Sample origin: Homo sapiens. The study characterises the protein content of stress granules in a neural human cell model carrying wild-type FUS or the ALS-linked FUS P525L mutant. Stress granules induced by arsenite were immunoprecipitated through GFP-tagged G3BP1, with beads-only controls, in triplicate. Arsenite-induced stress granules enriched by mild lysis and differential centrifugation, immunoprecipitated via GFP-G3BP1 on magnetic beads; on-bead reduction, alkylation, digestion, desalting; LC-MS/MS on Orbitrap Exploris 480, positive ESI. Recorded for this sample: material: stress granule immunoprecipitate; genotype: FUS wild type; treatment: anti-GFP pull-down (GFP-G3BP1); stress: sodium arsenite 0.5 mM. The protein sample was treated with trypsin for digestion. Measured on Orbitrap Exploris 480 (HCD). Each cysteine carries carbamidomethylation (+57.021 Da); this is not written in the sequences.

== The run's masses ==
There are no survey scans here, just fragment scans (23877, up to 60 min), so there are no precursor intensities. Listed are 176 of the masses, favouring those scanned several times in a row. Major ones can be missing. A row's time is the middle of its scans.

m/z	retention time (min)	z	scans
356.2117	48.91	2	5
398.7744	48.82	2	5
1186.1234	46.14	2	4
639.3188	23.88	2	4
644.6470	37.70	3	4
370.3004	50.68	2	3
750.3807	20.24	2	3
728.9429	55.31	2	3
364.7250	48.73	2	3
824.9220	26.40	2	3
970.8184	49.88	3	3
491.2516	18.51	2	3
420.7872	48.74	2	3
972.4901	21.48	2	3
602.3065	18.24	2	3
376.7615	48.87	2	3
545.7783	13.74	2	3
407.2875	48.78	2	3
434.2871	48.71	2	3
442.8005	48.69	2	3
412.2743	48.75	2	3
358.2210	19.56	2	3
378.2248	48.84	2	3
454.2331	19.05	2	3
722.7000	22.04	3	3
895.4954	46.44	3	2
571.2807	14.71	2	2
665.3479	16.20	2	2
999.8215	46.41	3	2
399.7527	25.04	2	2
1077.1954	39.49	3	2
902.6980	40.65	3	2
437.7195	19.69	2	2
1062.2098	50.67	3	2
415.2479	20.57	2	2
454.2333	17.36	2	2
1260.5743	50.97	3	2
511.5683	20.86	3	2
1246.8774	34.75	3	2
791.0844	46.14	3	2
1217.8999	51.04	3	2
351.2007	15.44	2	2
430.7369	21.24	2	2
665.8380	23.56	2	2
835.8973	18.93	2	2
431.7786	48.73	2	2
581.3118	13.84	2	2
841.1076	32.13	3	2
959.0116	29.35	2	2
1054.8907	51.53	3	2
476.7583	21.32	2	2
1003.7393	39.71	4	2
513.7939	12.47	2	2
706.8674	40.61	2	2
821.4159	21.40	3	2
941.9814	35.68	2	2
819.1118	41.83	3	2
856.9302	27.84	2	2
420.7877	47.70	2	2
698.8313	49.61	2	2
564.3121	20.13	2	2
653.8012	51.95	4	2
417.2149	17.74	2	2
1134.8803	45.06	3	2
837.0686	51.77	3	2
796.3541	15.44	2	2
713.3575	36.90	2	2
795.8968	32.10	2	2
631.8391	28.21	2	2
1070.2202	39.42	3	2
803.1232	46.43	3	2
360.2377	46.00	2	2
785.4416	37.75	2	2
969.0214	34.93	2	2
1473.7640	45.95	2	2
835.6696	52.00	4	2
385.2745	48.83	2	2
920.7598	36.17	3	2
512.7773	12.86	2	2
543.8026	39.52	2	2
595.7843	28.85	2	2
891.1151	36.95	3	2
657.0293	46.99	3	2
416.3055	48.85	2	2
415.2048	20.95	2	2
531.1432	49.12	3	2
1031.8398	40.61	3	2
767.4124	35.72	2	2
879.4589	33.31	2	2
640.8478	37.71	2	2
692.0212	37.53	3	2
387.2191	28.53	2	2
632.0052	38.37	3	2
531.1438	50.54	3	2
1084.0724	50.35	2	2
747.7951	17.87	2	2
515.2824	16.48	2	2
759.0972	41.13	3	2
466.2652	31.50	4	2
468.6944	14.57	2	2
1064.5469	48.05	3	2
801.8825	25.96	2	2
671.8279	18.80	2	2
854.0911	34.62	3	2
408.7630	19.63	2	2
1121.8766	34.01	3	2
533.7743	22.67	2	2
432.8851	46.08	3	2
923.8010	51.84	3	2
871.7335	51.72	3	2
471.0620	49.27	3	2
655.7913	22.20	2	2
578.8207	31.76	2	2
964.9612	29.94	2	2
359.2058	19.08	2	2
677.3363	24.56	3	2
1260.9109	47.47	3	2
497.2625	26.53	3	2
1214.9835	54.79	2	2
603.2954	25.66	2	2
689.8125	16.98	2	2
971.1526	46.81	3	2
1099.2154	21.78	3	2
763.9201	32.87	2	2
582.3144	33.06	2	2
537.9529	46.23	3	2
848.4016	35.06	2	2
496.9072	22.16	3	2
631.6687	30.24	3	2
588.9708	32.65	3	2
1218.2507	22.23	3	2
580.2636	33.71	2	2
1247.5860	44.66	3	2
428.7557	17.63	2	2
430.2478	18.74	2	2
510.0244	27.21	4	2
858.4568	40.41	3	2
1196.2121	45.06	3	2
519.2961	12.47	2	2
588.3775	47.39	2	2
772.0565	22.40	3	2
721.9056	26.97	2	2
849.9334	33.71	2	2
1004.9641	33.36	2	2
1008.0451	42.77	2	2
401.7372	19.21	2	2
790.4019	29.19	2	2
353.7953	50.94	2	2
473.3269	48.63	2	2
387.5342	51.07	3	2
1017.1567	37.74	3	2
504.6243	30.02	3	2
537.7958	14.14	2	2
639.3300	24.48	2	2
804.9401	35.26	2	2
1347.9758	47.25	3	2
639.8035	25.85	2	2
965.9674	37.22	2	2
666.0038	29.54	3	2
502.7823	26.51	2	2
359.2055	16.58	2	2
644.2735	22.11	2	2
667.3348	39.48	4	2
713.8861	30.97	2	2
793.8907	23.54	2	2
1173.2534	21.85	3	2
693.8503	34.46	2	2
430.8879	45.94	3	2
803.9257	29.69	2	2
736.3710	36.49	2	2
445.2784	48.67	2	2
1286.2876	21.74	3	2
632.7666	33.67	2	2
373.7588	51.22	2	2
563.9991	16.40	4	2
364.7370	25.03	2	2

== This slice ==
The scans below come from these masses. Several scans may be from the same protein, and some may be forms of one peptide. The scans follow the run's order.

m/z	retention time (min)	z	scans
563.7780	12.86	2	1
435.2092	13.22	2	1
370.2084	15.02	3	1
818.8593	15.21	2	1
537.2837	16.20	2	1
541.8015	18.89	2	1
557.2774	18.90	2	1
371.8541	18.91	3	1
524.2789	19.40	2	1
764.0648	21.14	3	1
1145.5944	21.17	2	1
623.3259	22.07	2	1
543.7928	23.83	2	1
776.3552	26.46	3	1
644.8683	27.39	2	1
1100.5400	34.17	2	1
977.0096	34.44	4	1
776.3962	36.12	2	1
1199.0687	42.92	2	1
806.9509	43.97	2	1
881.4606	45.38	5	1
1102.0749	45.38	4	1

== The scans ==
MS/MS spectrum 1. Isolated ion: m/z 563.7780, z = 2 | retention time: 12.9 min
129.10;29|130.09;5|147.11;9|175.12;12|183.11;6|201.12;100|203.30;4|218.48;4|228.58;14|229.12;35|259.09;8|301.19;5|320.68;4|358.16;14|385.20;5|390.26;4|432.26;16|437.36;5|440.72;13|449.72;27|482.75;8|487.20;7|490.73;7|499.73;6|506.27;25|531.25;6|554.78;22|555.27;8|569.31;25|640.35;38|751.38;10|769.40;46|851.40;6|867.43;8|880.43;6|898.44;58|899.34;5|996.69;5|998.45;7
Identified fragments:
147.11 y1
432.26 y3
569.31 y4
640.35 y5
320.68 y5²⁺
769.40 y6
385.20 y6²⁺
898.44 y7
449.72 y7²⁺
506.27 y8²⁺
229.12 b2
358.16 b3
487.20 b4
851.40 b7
490.73 b8²⁺
129.10 y1-H2O
130.09 y1-NH3
751.38 y6-H2O
880.43 y7-H2O
440.72 y7-H2O²⁺
201.12 a2
554.78 parent-H2O²⁺
555.27 parent-NH3²⁺
259.09 EE internal
Best hit: DLEEAHREK
Confidence: 0.99
Lower-ranked matches: -
Protein: CDK5 regulatory subunit-associated protein 2 (CDK5RAP2, Q96SN8)

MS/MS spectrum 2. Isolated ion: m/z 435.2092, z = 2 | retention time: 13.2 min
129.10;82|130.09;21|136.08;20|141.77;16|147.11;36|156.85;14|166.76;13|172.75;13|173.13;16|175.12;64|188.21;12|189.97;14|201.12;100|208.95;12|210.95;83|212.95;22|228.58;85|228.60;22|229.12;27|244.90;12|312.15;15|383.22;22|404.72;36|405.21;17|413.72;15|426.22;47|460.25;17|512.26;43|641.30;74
Against scan 1, this peptide measures about 257.14 Da lighter. Recurring here: that scan's b2. Shifted by that mass: that scan's y3 to 175.12 (y1 here), y5 to 383.22 (y3 here), y6 to 512.26 (y4 here), y7 to 641.30 (y5 here).
Identified fragments:
175.12 y1
383.22 y3
512.26 y4
641.30 y5
229.12 b2
312.15 y5-H2O²⁺
201.12 a2
Best hit: DLEEAHR
Confidence: 0.90
Lower-ranked matches: -
Protein: CDK5 regulatory subunit-associated protein 2 (CDK5RAP2, Q96SN8)

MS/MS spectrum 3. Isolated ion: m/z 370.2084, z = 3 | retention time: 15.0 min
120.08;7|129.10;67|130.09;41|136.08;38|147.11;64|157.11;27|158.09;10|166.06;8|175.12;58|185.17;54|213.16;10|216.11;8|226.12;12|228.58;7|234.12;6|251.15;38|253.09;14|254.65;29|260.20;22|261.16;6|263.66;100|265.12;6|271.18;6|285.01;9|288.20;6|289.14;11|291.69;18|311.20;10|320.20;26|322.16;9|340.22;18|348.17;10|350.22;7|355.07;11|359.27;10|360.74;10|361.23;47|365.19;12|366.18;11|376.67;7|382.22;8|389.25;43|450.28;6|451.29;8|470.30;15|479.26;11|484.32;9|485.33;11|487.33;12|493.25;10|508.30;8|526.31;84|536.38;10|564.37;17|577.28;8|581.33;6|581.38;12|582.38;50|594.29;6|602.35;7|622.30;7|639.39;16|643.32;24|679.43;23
Identified fragments:
147.11 y1
260.20 y2
359.27 y3
487.33 y4
251.15 b2
365.19 b3
493.25 b4
622.30 b5
129.10 y1-H2O
130.09 y1-NH3
470.30 y4-NH3
348.17 b3-NH3
Best hit: LHNQEQVIK
Confidence: 0.99
Lower-ranked matches: -
Protein: CDK5 regulatory subunit-associated protein 2 (CDK5RAP2, Q96SN8)

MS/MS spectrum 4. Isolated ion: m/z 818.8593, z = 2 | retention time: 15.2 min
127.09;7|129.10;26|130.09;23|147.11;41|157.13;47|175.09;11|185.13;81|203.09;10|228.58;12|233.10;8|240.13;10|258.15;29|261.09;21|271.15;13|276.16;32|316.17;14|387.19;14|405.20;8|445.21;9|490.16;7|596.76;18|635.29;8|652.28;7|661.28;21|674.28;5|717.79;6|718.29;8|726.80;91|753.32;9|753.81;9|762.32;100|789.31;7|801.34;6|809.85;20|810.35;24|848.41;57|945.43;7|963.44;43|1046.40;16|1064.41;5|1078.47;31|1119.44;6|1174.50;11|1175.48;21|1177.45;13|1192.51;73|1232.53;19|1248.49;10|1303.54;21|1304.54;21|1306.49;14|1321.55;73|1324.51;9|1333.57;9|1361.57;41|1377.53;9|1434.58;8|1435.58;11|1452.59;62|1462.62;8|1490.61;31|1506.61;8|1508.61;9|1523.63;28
Identified fragments:
147.11 y1
276.16 y2
405.20 y3
635.29 y5
848.41 y7
963.44 y8
1078.47 y9
1192.51 y10
596.76 y10²⁺
1321.55 y11
661.28 y11²⁺
1452.59 y12
726.80 y12²⁺
1523.63 y13
762.32 y13²⁺
185.13 b2
316.17 b3
445.21 b4
674.28 b6
789.31 b7
1232.53 b11
1361.57 b12
1490.61 b13
129.10 y1-H2O
130.09 y1-NH3
258.15 y2-H2O
387.19 y3-H2O
945.43 y8-H2O
1174.50 y10-H2O
1175.48 y10-NH3
1303.54 y11-H2O
1304.54 y11-NH3
652.28 y11-H2O²⁺
1434.58 y12-H2O
717.79 y12-H2O²⁺
718.29 y12-NH3²⁺
1506.61 y13-NH3
753.32 y13-H2O²⁺
753.81 y13-NH3²⁺
157.13 a2
1333.57 a12
1462.62 a13
809.85 parent-H2O²⁺
810.35 parent-NH3²⁺
175.09 AM-CO internal
203.09 AM internal
233.10 ME-CO internal
261.09 ME internal
490.16 MEND internal
1435.58 y12-H2O 13C
Best hit: IAMENDDGRTEEEK
Confidence: 0.99
Lower-ranked matches: -
Protein: Ataxin-2-like protein (ATXN2L, Q8WWM7)

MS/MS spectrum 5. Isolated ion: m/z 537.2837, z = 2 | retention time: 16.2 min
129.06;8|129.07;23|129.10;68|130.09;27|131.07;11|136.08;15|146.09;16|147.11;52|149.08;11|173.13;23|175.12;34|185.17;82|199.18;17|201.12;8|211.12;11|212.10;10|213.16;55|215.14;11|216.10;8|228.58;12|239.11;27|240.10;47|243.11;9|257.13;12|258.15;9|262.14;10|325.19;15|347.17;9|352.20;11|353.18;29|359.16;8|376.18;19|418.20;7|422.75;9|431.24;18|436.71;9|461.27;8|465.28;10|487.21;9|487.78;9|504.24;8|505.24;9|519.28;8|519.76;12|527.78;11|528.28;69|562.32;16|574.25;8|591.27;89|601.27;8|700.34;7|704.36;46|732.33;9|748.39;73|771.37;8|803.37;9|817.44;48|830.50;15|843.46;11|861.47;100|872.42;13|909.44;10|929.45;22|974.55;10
Identified fragments:
147.11 y1
262.14 y2
376.18 y3
504.24 y4
591.27 y5
704.36 y6
817.44 y7
257.13 b2
129.10 y1-H2O
130.09 y1-NH3
359.16 y3-NH3
487.21 y4-NH3
574.25 y5-NH3
239.11 b2-H2O
240.10 b2-NH3
352.20 b3-H2O
353.18 b3-NH3
465.28 b4-H2O
909.44 b8-H2O
528.28 parent-H2O²⁺
Best hit: QQLLSQNDK
Confidence: 0.99
Lower-ranked matches: -
Protein: CDK5 regulatory subunit-associated protein 2 (CDK5RAP2, Q96SN8)

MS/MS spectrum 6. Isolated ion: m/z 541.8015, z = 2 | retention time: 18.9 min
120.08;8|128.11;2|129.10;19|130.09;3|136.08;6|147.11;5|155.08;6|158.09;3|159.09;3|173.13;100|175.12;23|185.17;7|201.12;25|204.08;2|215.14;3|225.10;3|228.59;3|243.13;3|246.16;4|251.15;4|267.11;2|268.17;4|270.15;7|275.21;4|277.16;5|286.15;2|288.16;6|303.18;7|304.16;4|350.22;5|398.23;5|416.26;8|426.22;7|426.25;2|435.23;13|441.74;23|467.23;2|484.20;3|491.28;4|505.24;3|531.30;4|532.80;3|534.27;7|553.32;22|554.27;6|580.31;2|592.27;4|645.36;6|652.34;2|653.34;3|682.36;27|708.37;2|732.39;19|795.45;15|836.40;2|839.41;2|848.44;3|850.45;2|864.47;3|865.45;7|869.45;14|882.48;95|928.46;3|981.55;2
Identified fragments:
175.12 y1
303.18 y2
416.26 y3
553.32 y4
277.16 y4²⁺
682.36 y5
795.45 y6
398.23 y6²⁺
882.48 y7
441.74 y7²⁺
981.55 y8
491.28 y8²⁺
201.12 b2
288.16 b3
158.09 y1-NH3
286.15 y2-NH3
864.47 y7-H2O
865.45 y7-NH3
270.15 b3-H2O
173.13 a2
532.80 parent-H2O²⁺
215.14 LE-CO internal
243.13 LE internal
251.15 HL internal
267.11 EH internal
467.23 SLEH internal
Best hit: TVSLEHLQR
Confidence: 0.99
Lower-ranked matches: -
Protein: CDK5 regulatory subunit-associated protein 2 (CDK5RAP2, Q96SN8)

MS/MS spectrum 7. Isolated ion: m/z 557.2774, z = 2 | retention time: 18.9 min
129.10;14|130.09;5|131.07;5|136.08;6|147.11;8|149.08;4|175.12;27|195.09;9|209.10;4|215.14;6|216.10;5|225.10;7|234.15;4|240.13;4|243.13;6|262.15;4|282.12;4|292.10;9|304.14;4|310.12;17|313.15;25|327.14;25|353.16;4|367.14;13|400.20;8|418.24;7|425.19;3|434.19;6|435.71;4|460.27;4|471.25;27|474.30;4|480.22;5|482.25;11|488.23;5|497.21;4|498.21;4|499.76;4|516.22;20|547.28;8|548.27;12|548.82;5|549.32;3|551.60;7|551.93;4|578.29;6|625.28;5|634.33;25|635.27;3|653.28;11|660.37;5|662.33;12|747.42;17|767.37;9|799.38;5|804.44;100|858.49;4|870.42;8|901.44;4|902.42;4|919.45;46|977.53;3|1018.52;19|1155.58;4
Identified fragments:
175.12 y1
262.15 y2
474.30 y4
634.33 y5
747.42 y6
804.44 y7
471.25 y8²⁺
499.76 y9²⁺
310.12 b3
367.14 b4
480.22 b5
292.10 b3-H2O
282.12 a3
548.27 parent-H2O²⁺
195.09 GH internal
Best hit: DGHGICVISR
Confidence: 0.99
Lower-ranked matches: -
Protein: CDK5 regulatory subunit-associated protein 2 (CDK5RAP2, Q96SN8)
Apparently also in the isolation window: HSQYHVDGSLEKDR (3+), giving b2 225.10, b3 353.16, y3 418.24, b4 516.22, y4 547.28, b5 653.28, y5 660.37, y8 919.45, y9 1018.52, y10 1155.58

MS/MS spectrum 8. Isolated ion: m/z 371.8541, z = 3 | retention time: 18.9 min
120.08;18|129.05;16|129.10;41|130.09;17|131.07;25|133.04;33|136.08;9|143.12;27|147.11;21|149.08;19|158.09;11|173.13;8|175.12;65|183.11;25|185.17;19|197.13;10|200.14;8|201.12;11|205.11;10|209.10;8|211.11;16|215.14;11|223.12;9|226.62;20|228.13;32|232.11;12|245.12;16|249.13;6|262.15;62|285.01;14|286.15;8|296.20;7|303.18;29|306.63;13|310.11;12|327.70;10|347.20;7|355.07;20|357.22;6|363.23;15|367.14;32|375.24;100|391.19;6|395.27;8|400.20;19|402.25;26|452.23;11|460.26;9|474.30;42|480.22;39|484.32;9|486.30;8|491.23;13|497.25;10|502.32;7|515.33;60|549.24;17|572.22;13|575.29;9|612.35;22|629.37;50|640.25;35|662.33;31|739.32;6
The same neutral mass as scan 7, in a different charge state and at about the same time. Shared peaks include that scan's b3, b4, b5, y1, y2 and y4.
Identified fragments:
175.12 y1
262.15 y2
375.24 y3
474.30 y4
310.11 b3
367.14 b4
480.22 b5
640.25 b6
739.32 b7
158.09 y1-NH3
245.12 y2-NH3
357.22 y3-H2O
452.23 a5
133.04 Imm-C(cam)
Best hit: DGHGICVISR
Confidence: 0.99
Lower-ranked matches: -
Protein: CDK5 regulatory subunit-associated protein 2 (CDK5RAP2, Q96SN8)

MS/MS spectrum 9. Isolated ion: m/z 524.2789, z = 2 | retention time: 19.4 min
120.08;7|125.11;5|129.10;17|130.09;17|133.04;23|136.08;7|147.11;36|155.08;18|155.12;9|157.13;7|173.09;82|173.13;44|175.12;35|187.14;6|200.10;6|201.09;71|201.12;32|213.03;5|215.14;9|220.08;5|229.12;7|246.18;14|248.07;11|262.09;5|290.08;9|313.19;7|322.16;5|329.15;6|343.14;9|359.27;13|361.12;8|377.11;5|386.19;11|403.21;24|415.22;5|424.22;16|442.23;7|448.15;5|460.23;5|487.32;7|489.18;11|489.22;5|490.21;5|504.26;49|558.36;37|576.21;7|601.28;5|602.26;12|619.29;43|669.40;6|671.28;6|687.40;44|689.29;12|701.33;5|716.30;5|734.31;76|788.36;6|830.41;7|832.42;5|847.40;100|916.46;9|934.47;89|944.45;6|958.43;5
Identified fragments:
147.11 y1
246.18 y2
359.27 y3
487.32 y4
558.36 y5
687.40 y6
424.22 y7²⁺
934.47 y8
201.12 b2
689.29 b6
129.10 y1-H2O
130.09 y1-NH3
669.40 y6-H2O
830.41 y7-NH3
415.22 y7-H2O²⁺
916.46 y8-H2O
343.14 b3-H2O
671.28 b6-H2O
173.13 a2
313.19 AQL internal
329.15 EAQ internal
361.12 CEA internal
377.11 SCE internal
442.23 EAQL internal
448.15 SCEA internal
489.18 CEAQ internal
133.04 Imm-C(cam)
Best hit: LSCEAQLVK
Confidence: 0.99
Lower-ranked matches: -
Protein: CDK5 regulatory subunit-associated protein 2 (CDK5RAP2, Q96SN8)

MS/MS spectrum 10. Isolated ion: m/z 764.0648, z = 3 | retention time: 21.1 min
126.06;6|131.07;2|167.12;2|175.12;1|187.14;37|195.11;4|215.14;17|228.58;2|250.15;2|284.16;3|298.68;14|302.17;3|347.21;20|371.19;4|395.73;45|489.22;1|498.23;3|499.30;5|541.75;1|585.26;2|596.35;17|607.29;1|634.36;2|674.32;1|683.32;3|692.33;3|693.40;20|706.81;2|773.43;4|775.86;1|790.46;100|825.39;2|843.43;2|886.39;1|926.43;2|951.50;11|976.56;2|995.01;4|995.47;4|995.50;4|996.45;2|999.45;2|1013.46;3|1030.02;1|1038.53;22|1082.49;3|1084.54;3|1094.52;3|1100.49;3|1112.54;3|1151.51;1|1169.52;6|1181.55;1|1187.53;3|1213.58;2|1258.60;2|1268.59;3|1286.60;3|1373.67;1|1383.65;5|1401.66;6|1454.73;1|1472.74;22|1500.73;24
Identified fragments:
175.12 y1
499.30 y5
250.15 y5²⁺
596.35 y6
298.68 y6²⁺
693.40 y7
347.21 y7²⁺
790.46 y8
395.73 y8²⁺
976.56 y10
951.50 y19²⁺
995.01 y20²⁺
1038.53 y21²⁺
215.14 b2
302.17 b3
843.43 b8
1084.54 b11
1213.58 b12
607.29 b12²⁺
1401.66 b14
1500.73 b15
1030.02 b21²⁺
773.43 y8-NH3
284.16 b3-H2O
371.19 b4-H2O
1383.65 b14-H2O
692.33 b14-H2O²⁺
187.14 a2
1373.67 a14
1472.74 a15
167.12 PP-CO internal
195.11 PP internal
Best hit: TLSSPSNRPSGETSVPPPPAVGR
Confidence: 0.99
Lower-ranked matches: -
Protein: Ataxin-2-like protein (ATXN2L, Q8WWM7)

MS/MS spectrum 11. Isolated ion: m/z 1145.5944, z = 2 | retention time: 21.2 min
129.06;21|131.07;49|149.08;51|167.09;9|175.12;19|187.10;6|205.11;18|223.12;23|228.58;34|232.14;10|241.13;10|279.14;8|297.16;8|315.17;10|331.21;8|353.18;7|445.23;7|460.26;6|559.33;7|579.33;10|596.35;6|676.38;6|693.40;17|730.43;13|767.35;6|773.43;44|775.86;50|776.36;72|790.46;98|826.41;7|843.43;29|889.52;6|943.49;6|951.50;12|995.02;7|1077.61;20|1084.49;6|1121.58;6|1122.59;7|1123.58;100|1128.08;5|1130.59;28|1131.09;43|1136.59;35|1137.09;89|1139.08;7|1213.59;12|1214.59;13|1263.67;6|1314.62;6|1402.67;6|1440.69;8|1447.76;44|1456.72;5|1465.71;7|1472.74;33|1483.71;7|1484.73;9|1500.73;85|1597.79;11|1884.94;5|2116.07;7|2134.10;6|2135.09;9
Same neutral mass as scan 10, in a different charge state and at about the same time. The peaks in common include scan 10's b12, b15, y1, y6, y7, y8, y19²⁺ and y20²⁺.
Identified fragments:
175.12 y1
232.14 y2
331.21 y3
596.35 y6
693.40 y7
790.46 y8
889.52 y9
1077.61 y11
1263.67 y13
1447.76 y15
951.50 y19²⁺
995.02 y20²⁺
843.43 b8
1213.59 b12
1314.62 b13
1500.73 b15
1597.79 b16
2116.07 b22
579.33 y6-NH3
676.38 y7-NH3
773.43 y8-NH3
1884.94 y19-NH3
826.41 b8-NH3
1483.71 b15-NH3
1472.74 a15
1136.59 parent-H2O²⁺
1137.09 parent-NH3²⁺
460.26 PPPPA internal
559.33 PPPPAV internal
1214.59 b12 13C
Best hit: TLSSPSNRPSGETSVPPPPAVGR
Confidence: 0.99
Lower-ranked matches: -
Protein: Ataxin-2-like protein (ATXN2L, Q8WWM7)

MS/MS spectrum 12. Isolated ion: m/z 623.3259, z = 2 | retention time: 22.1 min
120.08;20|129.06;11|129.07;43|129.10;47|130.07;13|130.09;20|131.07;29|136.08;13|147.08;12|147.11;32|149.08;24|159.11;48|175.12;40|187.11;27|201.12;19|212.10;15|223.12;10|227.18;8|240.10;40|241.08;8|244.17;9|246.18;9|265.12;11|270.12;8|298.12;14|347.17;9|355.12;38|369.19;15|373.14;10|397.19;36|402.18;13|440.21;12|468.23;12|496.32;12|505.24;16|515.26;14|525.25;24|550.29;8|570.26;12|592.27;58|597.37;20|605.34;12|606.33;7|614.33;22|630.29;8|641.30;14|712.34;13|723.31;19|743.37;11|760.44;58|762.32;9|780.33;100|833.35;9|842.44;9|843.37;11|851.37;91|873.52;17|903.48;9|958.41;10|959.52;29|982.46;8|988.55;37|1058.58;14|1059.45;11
Identified fragments:
147.11 y1
246.18 y2
496.32 y4
597.37 y5
760.44 y6
873.52 y7
988.55 y8
373.14 b3
129.10 y1-H2O
130.09 y1-NH3
550.29 y9-NH3²⁺
240.10 b2-H2O
241.08 b2-NH3
355.12 b3-H2O
982.46 b8-H2O
402.18 YTH internal
515.26 IYTH internal
136.08 Imm-Y
Best hit: EQDIYTHLVK
Confidence: 0.99
Lower-ranked matches: -
Protein: CDK5 regulatory subunit-associated protein 2 (CDK5RAP2, Q96SN8)

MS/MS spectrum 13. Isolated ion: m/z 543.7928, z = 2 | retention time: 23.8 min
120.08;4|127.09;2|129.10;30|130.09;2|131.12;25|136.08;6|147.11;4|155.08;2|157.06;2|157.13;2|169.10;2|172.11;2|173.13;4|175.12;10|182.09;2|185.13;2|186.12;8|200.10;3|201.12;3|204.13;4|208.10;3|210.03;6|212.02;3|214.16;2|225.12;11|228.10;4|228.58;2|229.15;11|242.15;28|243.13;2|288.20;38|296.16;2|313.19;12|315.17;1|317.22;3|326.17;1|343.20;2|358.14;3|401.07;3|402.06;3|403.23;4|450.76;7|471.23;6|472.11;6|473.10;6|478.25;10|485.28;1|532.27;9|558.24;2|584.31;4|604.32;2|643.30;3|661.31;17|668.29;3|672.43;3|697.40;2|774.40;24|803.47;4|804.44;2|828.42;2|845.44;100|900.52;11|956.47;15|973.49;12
Identified fragments:
175.12 y1
288.20 y2
403.23 y3
532.27 y4
661.31 y5
774.40 y6
845.44 y7
973.49 y8
242.15 b2
313.19 b3
643.30 y5-H2O
828.42 y7-NH3
956.47 y8-NH3
478.25 y8-H2O²⁺
225.12 b2-NH3
296.16 b3-NH3
214.16 a2
157.13 AL-CO internal
172.11 QA-CO internal
185.13 AL internal
200.10 QA internal
243.13 LE internal
Best hit: IQALEEDLR
Confidence: 0.99
Lower-ranked matches: -
Protein: CDK5 regulatory subunit-associated protein 2 (CDK5RAP2, Q96SN8)

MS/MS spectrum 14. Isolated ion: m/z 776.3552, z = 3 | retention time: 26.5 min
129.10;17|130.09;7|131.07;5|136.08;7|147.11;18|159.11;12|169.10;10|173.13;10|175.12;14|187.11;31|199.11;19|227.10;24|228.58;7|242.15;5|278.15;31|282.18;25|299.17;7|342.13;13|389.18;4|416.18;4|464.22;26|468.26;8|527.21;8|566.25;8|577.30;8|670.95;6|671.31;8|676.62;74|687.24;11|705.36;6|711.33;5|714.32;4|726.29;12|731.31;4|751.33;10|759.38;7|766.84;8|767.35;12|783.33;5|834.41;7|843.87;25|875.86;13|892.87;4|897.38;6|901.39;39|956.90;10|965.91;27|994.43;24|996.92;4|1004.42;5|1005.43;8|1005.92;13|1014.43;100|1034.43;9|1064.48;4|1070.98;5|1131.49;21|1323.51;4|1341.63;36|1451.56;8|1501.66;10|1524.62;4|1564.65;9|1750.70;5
Identified fragments:
147.11 y1
278.15 y2
464.22 y4
577.30 y5
705.36 y6
834.41 y7
994.43 y8
1131.49 y9
566.25 y9²⁺
1341.63 y11
671.31 y11²⁺
1501.66 y12
751.33 y12²⁺
843.87 y14²⁺
901.39 y15²⁺
965.91 y16²⁺
1014.43 y17²⁺
676.62 y17³⁺
1070.98 y18²⁺
714.32 y18³⁺
187.11 b2
129.10 y1-H2O
130.09 y1-NH3
389.18 y3-H2O
892.87 y15-NH3²⁺
956.90 y16-H2O²⁺
1005.43 y17-H2O²⁺
1005.92 y17-NH3²⁺
169.10 b2-H2O
282.18 b3-H2O
159.11 a2
199.11 PE-CO internal
227.10 PE internal
242.15 QI internal
299.17 QIG internal
342.13 PED internal
527.21 PEDGQ internal
687.24 PEDGQC internal
Best hit: VSLPEDGQCPLHCEQIGEMK
Confidence: 0.99
Lower-ranked matches: -
Protein: CDK5 regulatory subunit-associated protein 2 (CDK5RAP2, Q96SN8)

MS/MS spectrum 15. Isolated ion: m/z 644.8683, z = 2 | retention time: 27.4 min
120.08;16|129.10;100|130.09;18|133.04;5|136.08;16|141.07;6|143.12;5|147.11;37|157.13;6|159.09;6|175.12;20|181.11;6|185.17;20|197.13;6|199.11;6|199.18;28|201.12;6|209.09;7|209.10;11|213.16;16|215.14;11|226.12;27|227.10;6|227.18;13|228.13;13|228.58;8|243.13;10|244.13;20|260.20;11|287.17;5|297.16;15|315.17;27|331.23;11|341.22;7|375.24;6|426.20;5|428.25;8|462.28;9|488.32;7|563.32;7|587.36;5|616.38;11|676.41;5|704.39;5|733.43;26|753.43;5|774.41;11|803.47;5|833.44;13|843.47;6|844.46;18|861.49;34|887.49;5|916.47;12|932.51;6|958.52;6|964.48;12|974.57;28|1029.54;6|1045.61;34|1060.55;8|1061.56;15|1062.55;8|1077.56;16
Identified fragments:
147.11 y1
260.20 y2
331.23 y3
462.28 y4
563.32 y5
676.41 y6
733.43 y7
861.49 y8
974.57 y9
1045.61 y10
587.36 y11²⁺
244.13 b2
315.17 b3
428.25 b4
1029.54 b10
129.10 y1-H2O
130.09 y1-NH3
843.47 y8-H2O
844.46 y8-NH3
226.12 b2-H2O
227.10 b2-NH3
297.16 b3-H2O
287.17 a3
197.13 LT-H2O internal
215.14 LT internal
Best hit: DKAIQGLTMALK
Confidence: 0.99
Lower-ranked matches: -
Protein: CDK5 regulatory subunit-associated protein 2 (CDK5RAP2, Q96SN8)

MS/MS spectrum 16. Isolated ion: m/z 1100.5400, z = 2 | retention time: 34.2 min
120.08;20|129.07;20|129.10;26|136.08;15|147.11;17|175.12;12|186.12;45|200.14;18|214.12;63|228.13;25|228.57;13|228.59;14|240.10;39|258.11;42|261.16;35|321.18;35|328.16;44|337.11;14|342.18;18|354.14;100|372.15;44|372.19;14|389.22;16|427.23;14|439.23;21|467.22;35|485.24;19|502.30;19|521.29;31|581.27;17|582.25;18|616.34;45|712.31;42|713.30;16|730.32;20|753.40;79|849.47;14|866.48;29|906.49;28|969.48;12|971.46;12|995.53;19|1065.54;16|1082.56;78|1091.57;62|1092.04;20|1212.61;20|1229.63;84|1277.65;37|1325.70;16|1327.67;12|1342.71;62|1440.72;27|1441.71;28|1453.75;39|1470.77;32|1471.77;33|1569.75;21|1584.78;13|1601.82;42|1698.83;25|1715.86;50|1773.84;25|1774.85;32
Identified fragments:
147.11 y1
261.16 y2
389.22 y3
502.30 y4
616.34 y5
753.40 y6
866.48 y7
995.53 y8
1082.56 y9
1229.63 y10
1342.71 y11
1470.77 y12
1601.82 y13
1715.86 y14
258.11 b2
372.15 b3
485.24 b4
730.32 b6
971.46 b8
129.10 y1-H2O
372.19 y3-NH3
1065.54 y9-NH3
1212.61 y10-NH3
1325.70 y11-NH3
1453.75 y12-NH3
1698.83 y14-NH3
240.10 b2-H2O
354.14 b3-H2O
467.22 b4-H2O
581.27 b5-H2O
582.25 b5-NH3
712.31 b6-H2O
713.30 b6-NH3
1092.04 parent-NH3²⁺
200.14 NL-CO internal
228.13 NL internal
342.18 NLN internal
120.08 Imm-F
1471.77 y12 13C
Best hit: EQNLNMQLFSEIHNLQNK
Confidence: 0.99
Lower-ranked matches: -
Protein: CDK5 regulatory subunit-associated protein 2 (CDK5RAP2, Q96SN8)

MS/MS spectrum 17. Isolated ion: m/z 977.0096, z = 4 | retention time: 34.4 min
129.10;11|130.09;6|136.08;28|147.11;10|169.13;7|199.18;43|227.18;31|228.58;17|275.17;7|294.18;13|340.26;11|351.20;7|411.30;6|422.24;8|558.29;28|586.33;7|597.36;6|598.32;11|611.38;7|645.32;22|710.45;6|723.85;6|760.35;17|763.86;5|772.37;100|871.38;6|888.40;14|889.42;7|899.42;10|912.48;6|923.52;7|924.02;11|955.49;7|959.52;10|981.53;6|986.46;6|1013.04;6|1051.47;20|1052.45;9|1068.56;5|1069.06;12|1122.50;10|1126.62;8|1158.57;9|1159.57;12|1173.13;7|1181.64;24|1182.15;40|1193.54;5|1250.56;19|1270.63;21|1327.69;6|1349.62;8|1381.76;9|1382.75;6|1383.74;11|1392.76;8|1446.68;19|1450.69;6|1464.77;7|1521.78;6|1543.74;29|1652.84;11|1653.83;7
Identified fragments:
147.11 y1
275.17 y2
558.29 y5
645.32 y6
760.35 y7
888.40 y8
1051.47 y9
1122.50 y10
1193.54 y11
1250.56 y12
1349.62 y13
1446.68 y14
723.85 y14²⁺
1543.74 y15
772.37 y15²⁺
227.18 b2
340.26 b3
411.30 b4
611.38 b6
710.45 b7
1381.76 b13
1181.64 b22²⁺
129.10 y1-H2O
130.09 y1-NH3
871.38 y8-NH3
763.86 y15-NH3²⁺
1173.13 b22-NH3²⁺
1383.74 b27-NH3²⁺
199.18 a2
294.18 PPV internal
351.20 PPVG internal
422.24 QPPV internal
136.08 Imm-Y
1182.15 b22²⁺ 13C
Best hit: LILAEAVMEGRPTPDKTLLNAQPPVGAAYQDSPGEQK
Confidence: 0.99
Lower-ranked matches: -
Protein: CDK5 regulatory subunit-associated protein 2 (CDK5RAP2, Q96SN8)

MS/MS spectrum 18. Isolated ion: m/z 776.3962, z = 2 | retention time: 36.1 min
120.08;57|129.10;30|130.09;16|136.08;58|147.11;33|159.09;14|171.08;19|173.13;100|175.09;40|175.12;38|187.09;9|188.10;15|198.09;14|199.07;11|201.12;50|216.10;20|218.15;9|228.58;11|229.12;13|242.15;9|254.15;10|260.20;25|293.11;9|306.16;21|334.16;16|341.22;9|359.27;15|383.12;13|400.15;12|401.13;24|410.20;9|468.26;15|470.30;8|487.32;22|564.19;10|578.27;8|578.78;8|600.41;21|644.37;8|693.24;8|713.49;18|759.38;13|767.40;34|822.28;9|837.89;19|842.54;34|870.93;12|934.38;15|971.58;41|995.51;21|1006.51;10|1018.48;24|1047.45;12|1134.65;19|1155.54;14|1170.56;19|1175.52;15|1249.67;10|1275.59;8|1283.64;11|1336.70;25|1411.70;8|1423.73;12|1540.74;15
Identified fragments:
147.11 y1
260.20 y2
359.27 y3
487.32 y4
600.41 y5
713.49 y6
842.54 y7
971.58 y8
1134.65 y9
1249.67 y10
1336.70 y11
1423.73 y12
216.10 b2
129.10 y1-H2O
130.09 y1-NH3
470.30 y4-NH3
198.09 b2-H2O
199.07 b2-NH3
400.15 b4-H2O
401.13 b4-NH3
564.19 b5-NH3
693.24 b6-NH3
822.28 b7-NH3
934.38 b8-H2O
1175.52 b10-H2O
188.10 a2
767.40 parent-H2O²⁺
242.15 IQ internal
293.11 YE internal
341.22 IQV internal
136.08 Imm-Y
Best hit: QSSDYEELIQVLK
Confidence: 0.99
Lower-ranked matches: -
Protein: CDK5 regulatory subunit-associated protein 2 (CDK5RAP2, Q96SN8)
Apparently also in the isolation window: SILGTLTVEQIYQDRDQFAK (3+), giving b2 201.12, y2 218.15, y9 1170.56, y10 1283.64, y11 1411.70, y12 1540.74

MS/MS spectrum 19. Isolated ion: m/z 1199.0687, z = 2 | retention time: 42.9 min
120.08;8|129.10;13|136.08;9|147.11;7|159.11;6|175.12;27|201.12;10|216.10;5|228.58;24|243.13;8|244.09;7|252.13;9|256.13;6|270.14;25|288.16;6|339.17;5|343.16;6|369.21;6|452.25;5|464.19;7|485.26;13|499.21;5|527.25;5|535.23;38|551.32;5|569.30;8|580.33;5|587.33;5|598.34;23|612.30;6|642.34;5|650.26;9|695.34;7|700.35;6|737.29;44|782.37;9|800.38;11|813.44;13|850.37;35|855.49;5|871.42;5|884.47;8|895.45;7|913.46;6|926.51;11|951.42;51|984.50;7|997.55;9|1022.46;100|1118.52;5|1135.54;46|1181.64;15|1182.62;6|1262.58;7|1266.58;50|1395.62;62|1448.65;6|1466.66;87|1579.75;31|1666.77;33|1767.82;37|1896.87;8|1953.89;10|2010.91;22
Identified fragments:
175.12 y1
464.19 y3
535.23 y4
650.26 y5
737.29 y6
850.37 y7
951.42 y8
1022.46 y9
1135.54 y10
1266.58 y11
1395.62 y12
1466.66 y13
1579.75 y14
1666.77 y15
1767.82 y16
1896.87 y17
1953.89 y18
2010.91 y19
201.12 b2
288.16 b3
1262.58 b13
1118.52 y10-NH3
1448.65 y13-H2O
270.14 b3-H2O
369.21 b4-H2O
612.30 b7-H2O
800.38 b9-H2O
913.46 b10-H2O
984.50 b11-H2O
244.09 GGE internal
343.16 VGGE internal
Best hit: LSSVGGETSLAEMIATLSDACER
Confidence: 0.99
Lower-ranked matches: -
Protein: Kinase D-interacting substrate of 220 kDa (KIDINS220, Q9ULH0)

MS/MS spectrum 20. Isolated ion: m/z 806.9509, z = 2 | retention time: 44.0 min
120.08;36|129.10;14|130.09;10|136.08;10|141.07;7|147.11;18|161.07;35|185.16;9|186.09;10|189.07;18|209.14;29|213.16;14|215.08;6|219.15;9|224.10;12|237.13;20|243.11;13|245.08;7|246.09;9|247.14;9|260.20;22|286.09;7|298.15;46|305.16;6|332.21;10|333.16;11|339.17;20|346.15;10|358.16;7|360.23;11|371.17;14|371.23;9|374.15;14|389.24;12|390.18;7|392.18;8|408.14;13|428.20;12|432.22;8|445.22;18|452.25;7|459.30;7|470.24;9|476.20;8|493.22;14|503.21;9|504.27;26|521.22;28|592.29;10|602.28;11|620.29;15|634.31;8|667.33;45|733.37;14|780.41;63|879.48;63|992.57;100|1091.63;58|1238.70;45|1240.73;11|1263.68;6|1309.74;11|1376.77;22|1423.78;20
Identified fragments:
147.11 y1
260.20 y2
1263.68 y11
1376.77 y12
237.13 b2
129.10 y1-H2O
130.09 y1-NH3
332.21 b3-H2O
209.14 a2
136.08 Imm-Y
Best hit: HVLGLIEDYEALLK
Confidence: 0.90
Lower-ranked matches: -
Protein: CDK5 regulatory subunit-associated protein 2 (CDK5RAP2, Q96SN8)
Apparently also in the isolation window: GMGGAFVLVLYDEIK (2+), giving b2 189.07, b3 246.09, b5 374.15, y3 389.24, y4 504.27, b6 521.22, b7 620.29, y5 667.33, b8 733.37, y6 780.41, y7 879.48, y8 992.57, y9 1091.63, y10 1238.70, y11 1309.74, y13 1423.78

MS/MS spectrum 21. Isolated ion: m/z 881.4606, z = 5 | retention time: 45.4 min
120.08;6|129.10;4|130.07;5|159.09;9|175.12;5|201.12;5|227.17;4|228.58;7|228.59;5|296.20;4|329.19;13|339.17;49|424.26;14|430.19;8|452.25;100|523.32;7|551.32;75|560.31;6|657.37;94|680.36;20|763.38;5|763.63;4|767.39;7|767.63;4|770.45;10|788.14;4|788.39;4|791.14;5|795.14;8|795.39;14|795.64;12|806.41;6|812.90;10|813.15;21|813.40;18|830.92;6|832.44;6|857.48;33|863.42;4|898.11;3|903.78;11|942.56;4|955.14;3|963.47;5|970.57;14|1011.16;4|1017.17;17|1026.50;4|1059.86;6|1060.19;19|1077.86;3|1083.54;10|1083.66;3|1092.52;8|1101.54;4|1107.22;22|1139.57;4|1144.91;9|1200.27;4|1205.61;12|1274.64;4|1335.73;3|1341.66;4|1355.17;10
Identified fragments:
175.12 y1
560.31 y5
657.37 y6
329.19 y6²⁺
770.45 y7
857.48 y8
970.57 y9
1083.66 y10
1355.17 b24²⁺
903.78 b24³⁺
955.14 b26³⁺
1017.17 b27³⁺
1059.86 b28³⁺
1083.54 b29³⁺
1107.22 b30³⁺
1144.91 b31³⁺
159.09 Imm-W
1060.19 b28³⁺ 13C
Best hit: EAWEEKPINTALSAEHRPENLHGVPGWQAALLSLPGITNR as its M+1 isotope
Confidence: 0.90
Lower-ranked matches: -
Protein: CDK5 regulatory subunit-associated protein 2 (CDK5RAP2, Q96SN8)

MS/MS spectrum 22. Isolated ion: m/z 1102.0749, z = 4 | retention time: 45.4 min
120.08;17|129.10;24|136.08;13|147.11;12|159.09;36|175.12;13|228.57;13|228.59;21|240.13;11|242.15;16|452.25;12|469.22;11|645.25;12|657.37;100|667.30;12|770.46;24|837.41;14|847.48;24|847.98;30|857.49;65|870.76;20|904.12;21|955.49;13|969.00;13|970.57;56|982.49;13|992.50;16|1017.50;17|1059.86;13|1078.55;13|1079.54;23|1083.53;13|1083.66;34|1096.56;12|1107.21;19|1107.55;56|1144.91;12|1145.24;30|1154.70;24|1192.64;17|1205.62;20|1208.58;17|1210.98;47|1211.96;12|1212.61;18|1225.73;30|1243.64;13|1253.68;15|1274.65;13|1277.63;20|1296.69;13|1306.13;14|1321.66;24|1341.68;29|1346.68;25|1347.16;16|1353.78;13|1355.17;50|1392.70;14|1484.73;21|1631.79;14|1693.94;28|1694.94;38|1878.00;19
Identified fragments:
175.12 y1
657.37 y6
770.46 y7
857.49 y8
970.57 y9
1083.66 y10
1154.70 y11
1225.73 y12
1353.78 y13
1693.94 y16
847.48 y16²⁺
645.25 b5
870.76 b23³⁺
1355.17 b24²⁺
1059.86 b28³⁺
1083.53 b29³⁺
1107.21 b30³⁺
1144.91 b31³⁺
469.22 PGWQ internal
159.09 Imm-W
847.98 y16²⁺ 13C
1107.55 b30³⁺ 13C
1145.24 b31³⁺ 13C
1694.94 y16 13C
Best hit: EAWEEKPINTALSAEHRPENLHGVPGWQAALLSLPGITNR as its M+3 isotope
Confidence: 0.85
Lower-ranked matches: -
Protein: CDK5 regulatory subunit-associated protein 2 (CDK5RAP2, Q96SN8)

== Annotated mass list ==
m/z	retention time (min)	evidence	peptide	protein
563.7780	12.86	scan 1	DLEEAHREK	CDK5RAP2
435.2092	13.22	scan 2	DLEEAHR	CDK5RAP2
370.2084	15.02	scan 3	LHNQEQVIK	CDK5RAP2
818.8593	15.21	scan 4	IAMENDDGRTEEEK	ATXN2L
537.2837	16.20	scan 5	QQLLSQNDK	CDK5RAP2
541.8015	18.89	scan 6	TVSLEHLQR	CDK5RAP2
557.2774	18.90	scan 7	DGHGICVISR	CDK5RAP2
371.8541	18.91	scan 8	DGHGICVISR	CDK5RAP2
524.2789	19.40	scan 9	LSCEAQLVK	CDK5RAP2
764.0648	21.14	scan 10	TLSSPSNRPSGETSVPPPPAVGR	ATXN2L
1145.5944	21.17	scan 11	TLSSPSNRPSGETSVPPPPAVGR	ATXN2L
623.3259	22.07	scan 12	EQDIYTHLVK	CDK5RAP2
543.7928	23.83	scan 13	IQALEEDLR	CDK5RAP2
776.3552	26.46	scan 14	VSLPEDGQCPLHCEQIGEMK	CDK5RAP2
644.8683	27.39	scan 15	DKAIQGLTMALK	CDK5RAP2
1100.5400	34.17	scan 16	EQNLNMQLFSEIHNLQNK	CDK5RAP2
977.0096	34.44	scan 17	LILAEAVMEGRPTPDKTLLNAQPPVGAAYQDSPGEQK	CDK5RAP2
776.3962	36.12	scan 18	QSSDYEELIQVLK	CDK5RAP2
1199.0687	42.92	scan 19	LSSVGGETSLAEMIATLSDACER	KIDINS220
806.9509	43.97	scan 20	HVLGLIEDYEALLK	CDK5RAP2
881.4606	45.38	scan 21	EAWEEKPINTALSAEHRPENLHGVPGWQAALLSLPGITNR as its M+1 isotope	CDK5RAP2
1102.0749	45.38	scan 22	EAWEEKPINTALSAEHRPENLHGVPGWQAALLSLPGITNR as its M+3 isotope	CDK5RAP2

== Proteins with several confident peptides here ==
- Scans 1, 2, 3, 5, 6, 7, 8, 9, 12, 13, 14, 15, 16, 17, 18, 20, 21 and 22: 16 peptides of CDK5 regulatory subunit-associated protein 2 (CDK5RAP2, Q96SN8). These scans cover residues 292-300, 317-328, 421-429, 472-480, 546-558, 560-569, 851-859, 892-931, 989-1025, 1216-1233, 1262-1271, 1488-1496, 1544-1552, 1726-1739 and 1803-1822 of its 1893 residues.
- Scans 4, 10 and 11: 2 peptides of Ataxin-2-like protein (ATXN2L, Q8WWM7). These scans cover residues 313-326 and 421-443 of its 1075 residues.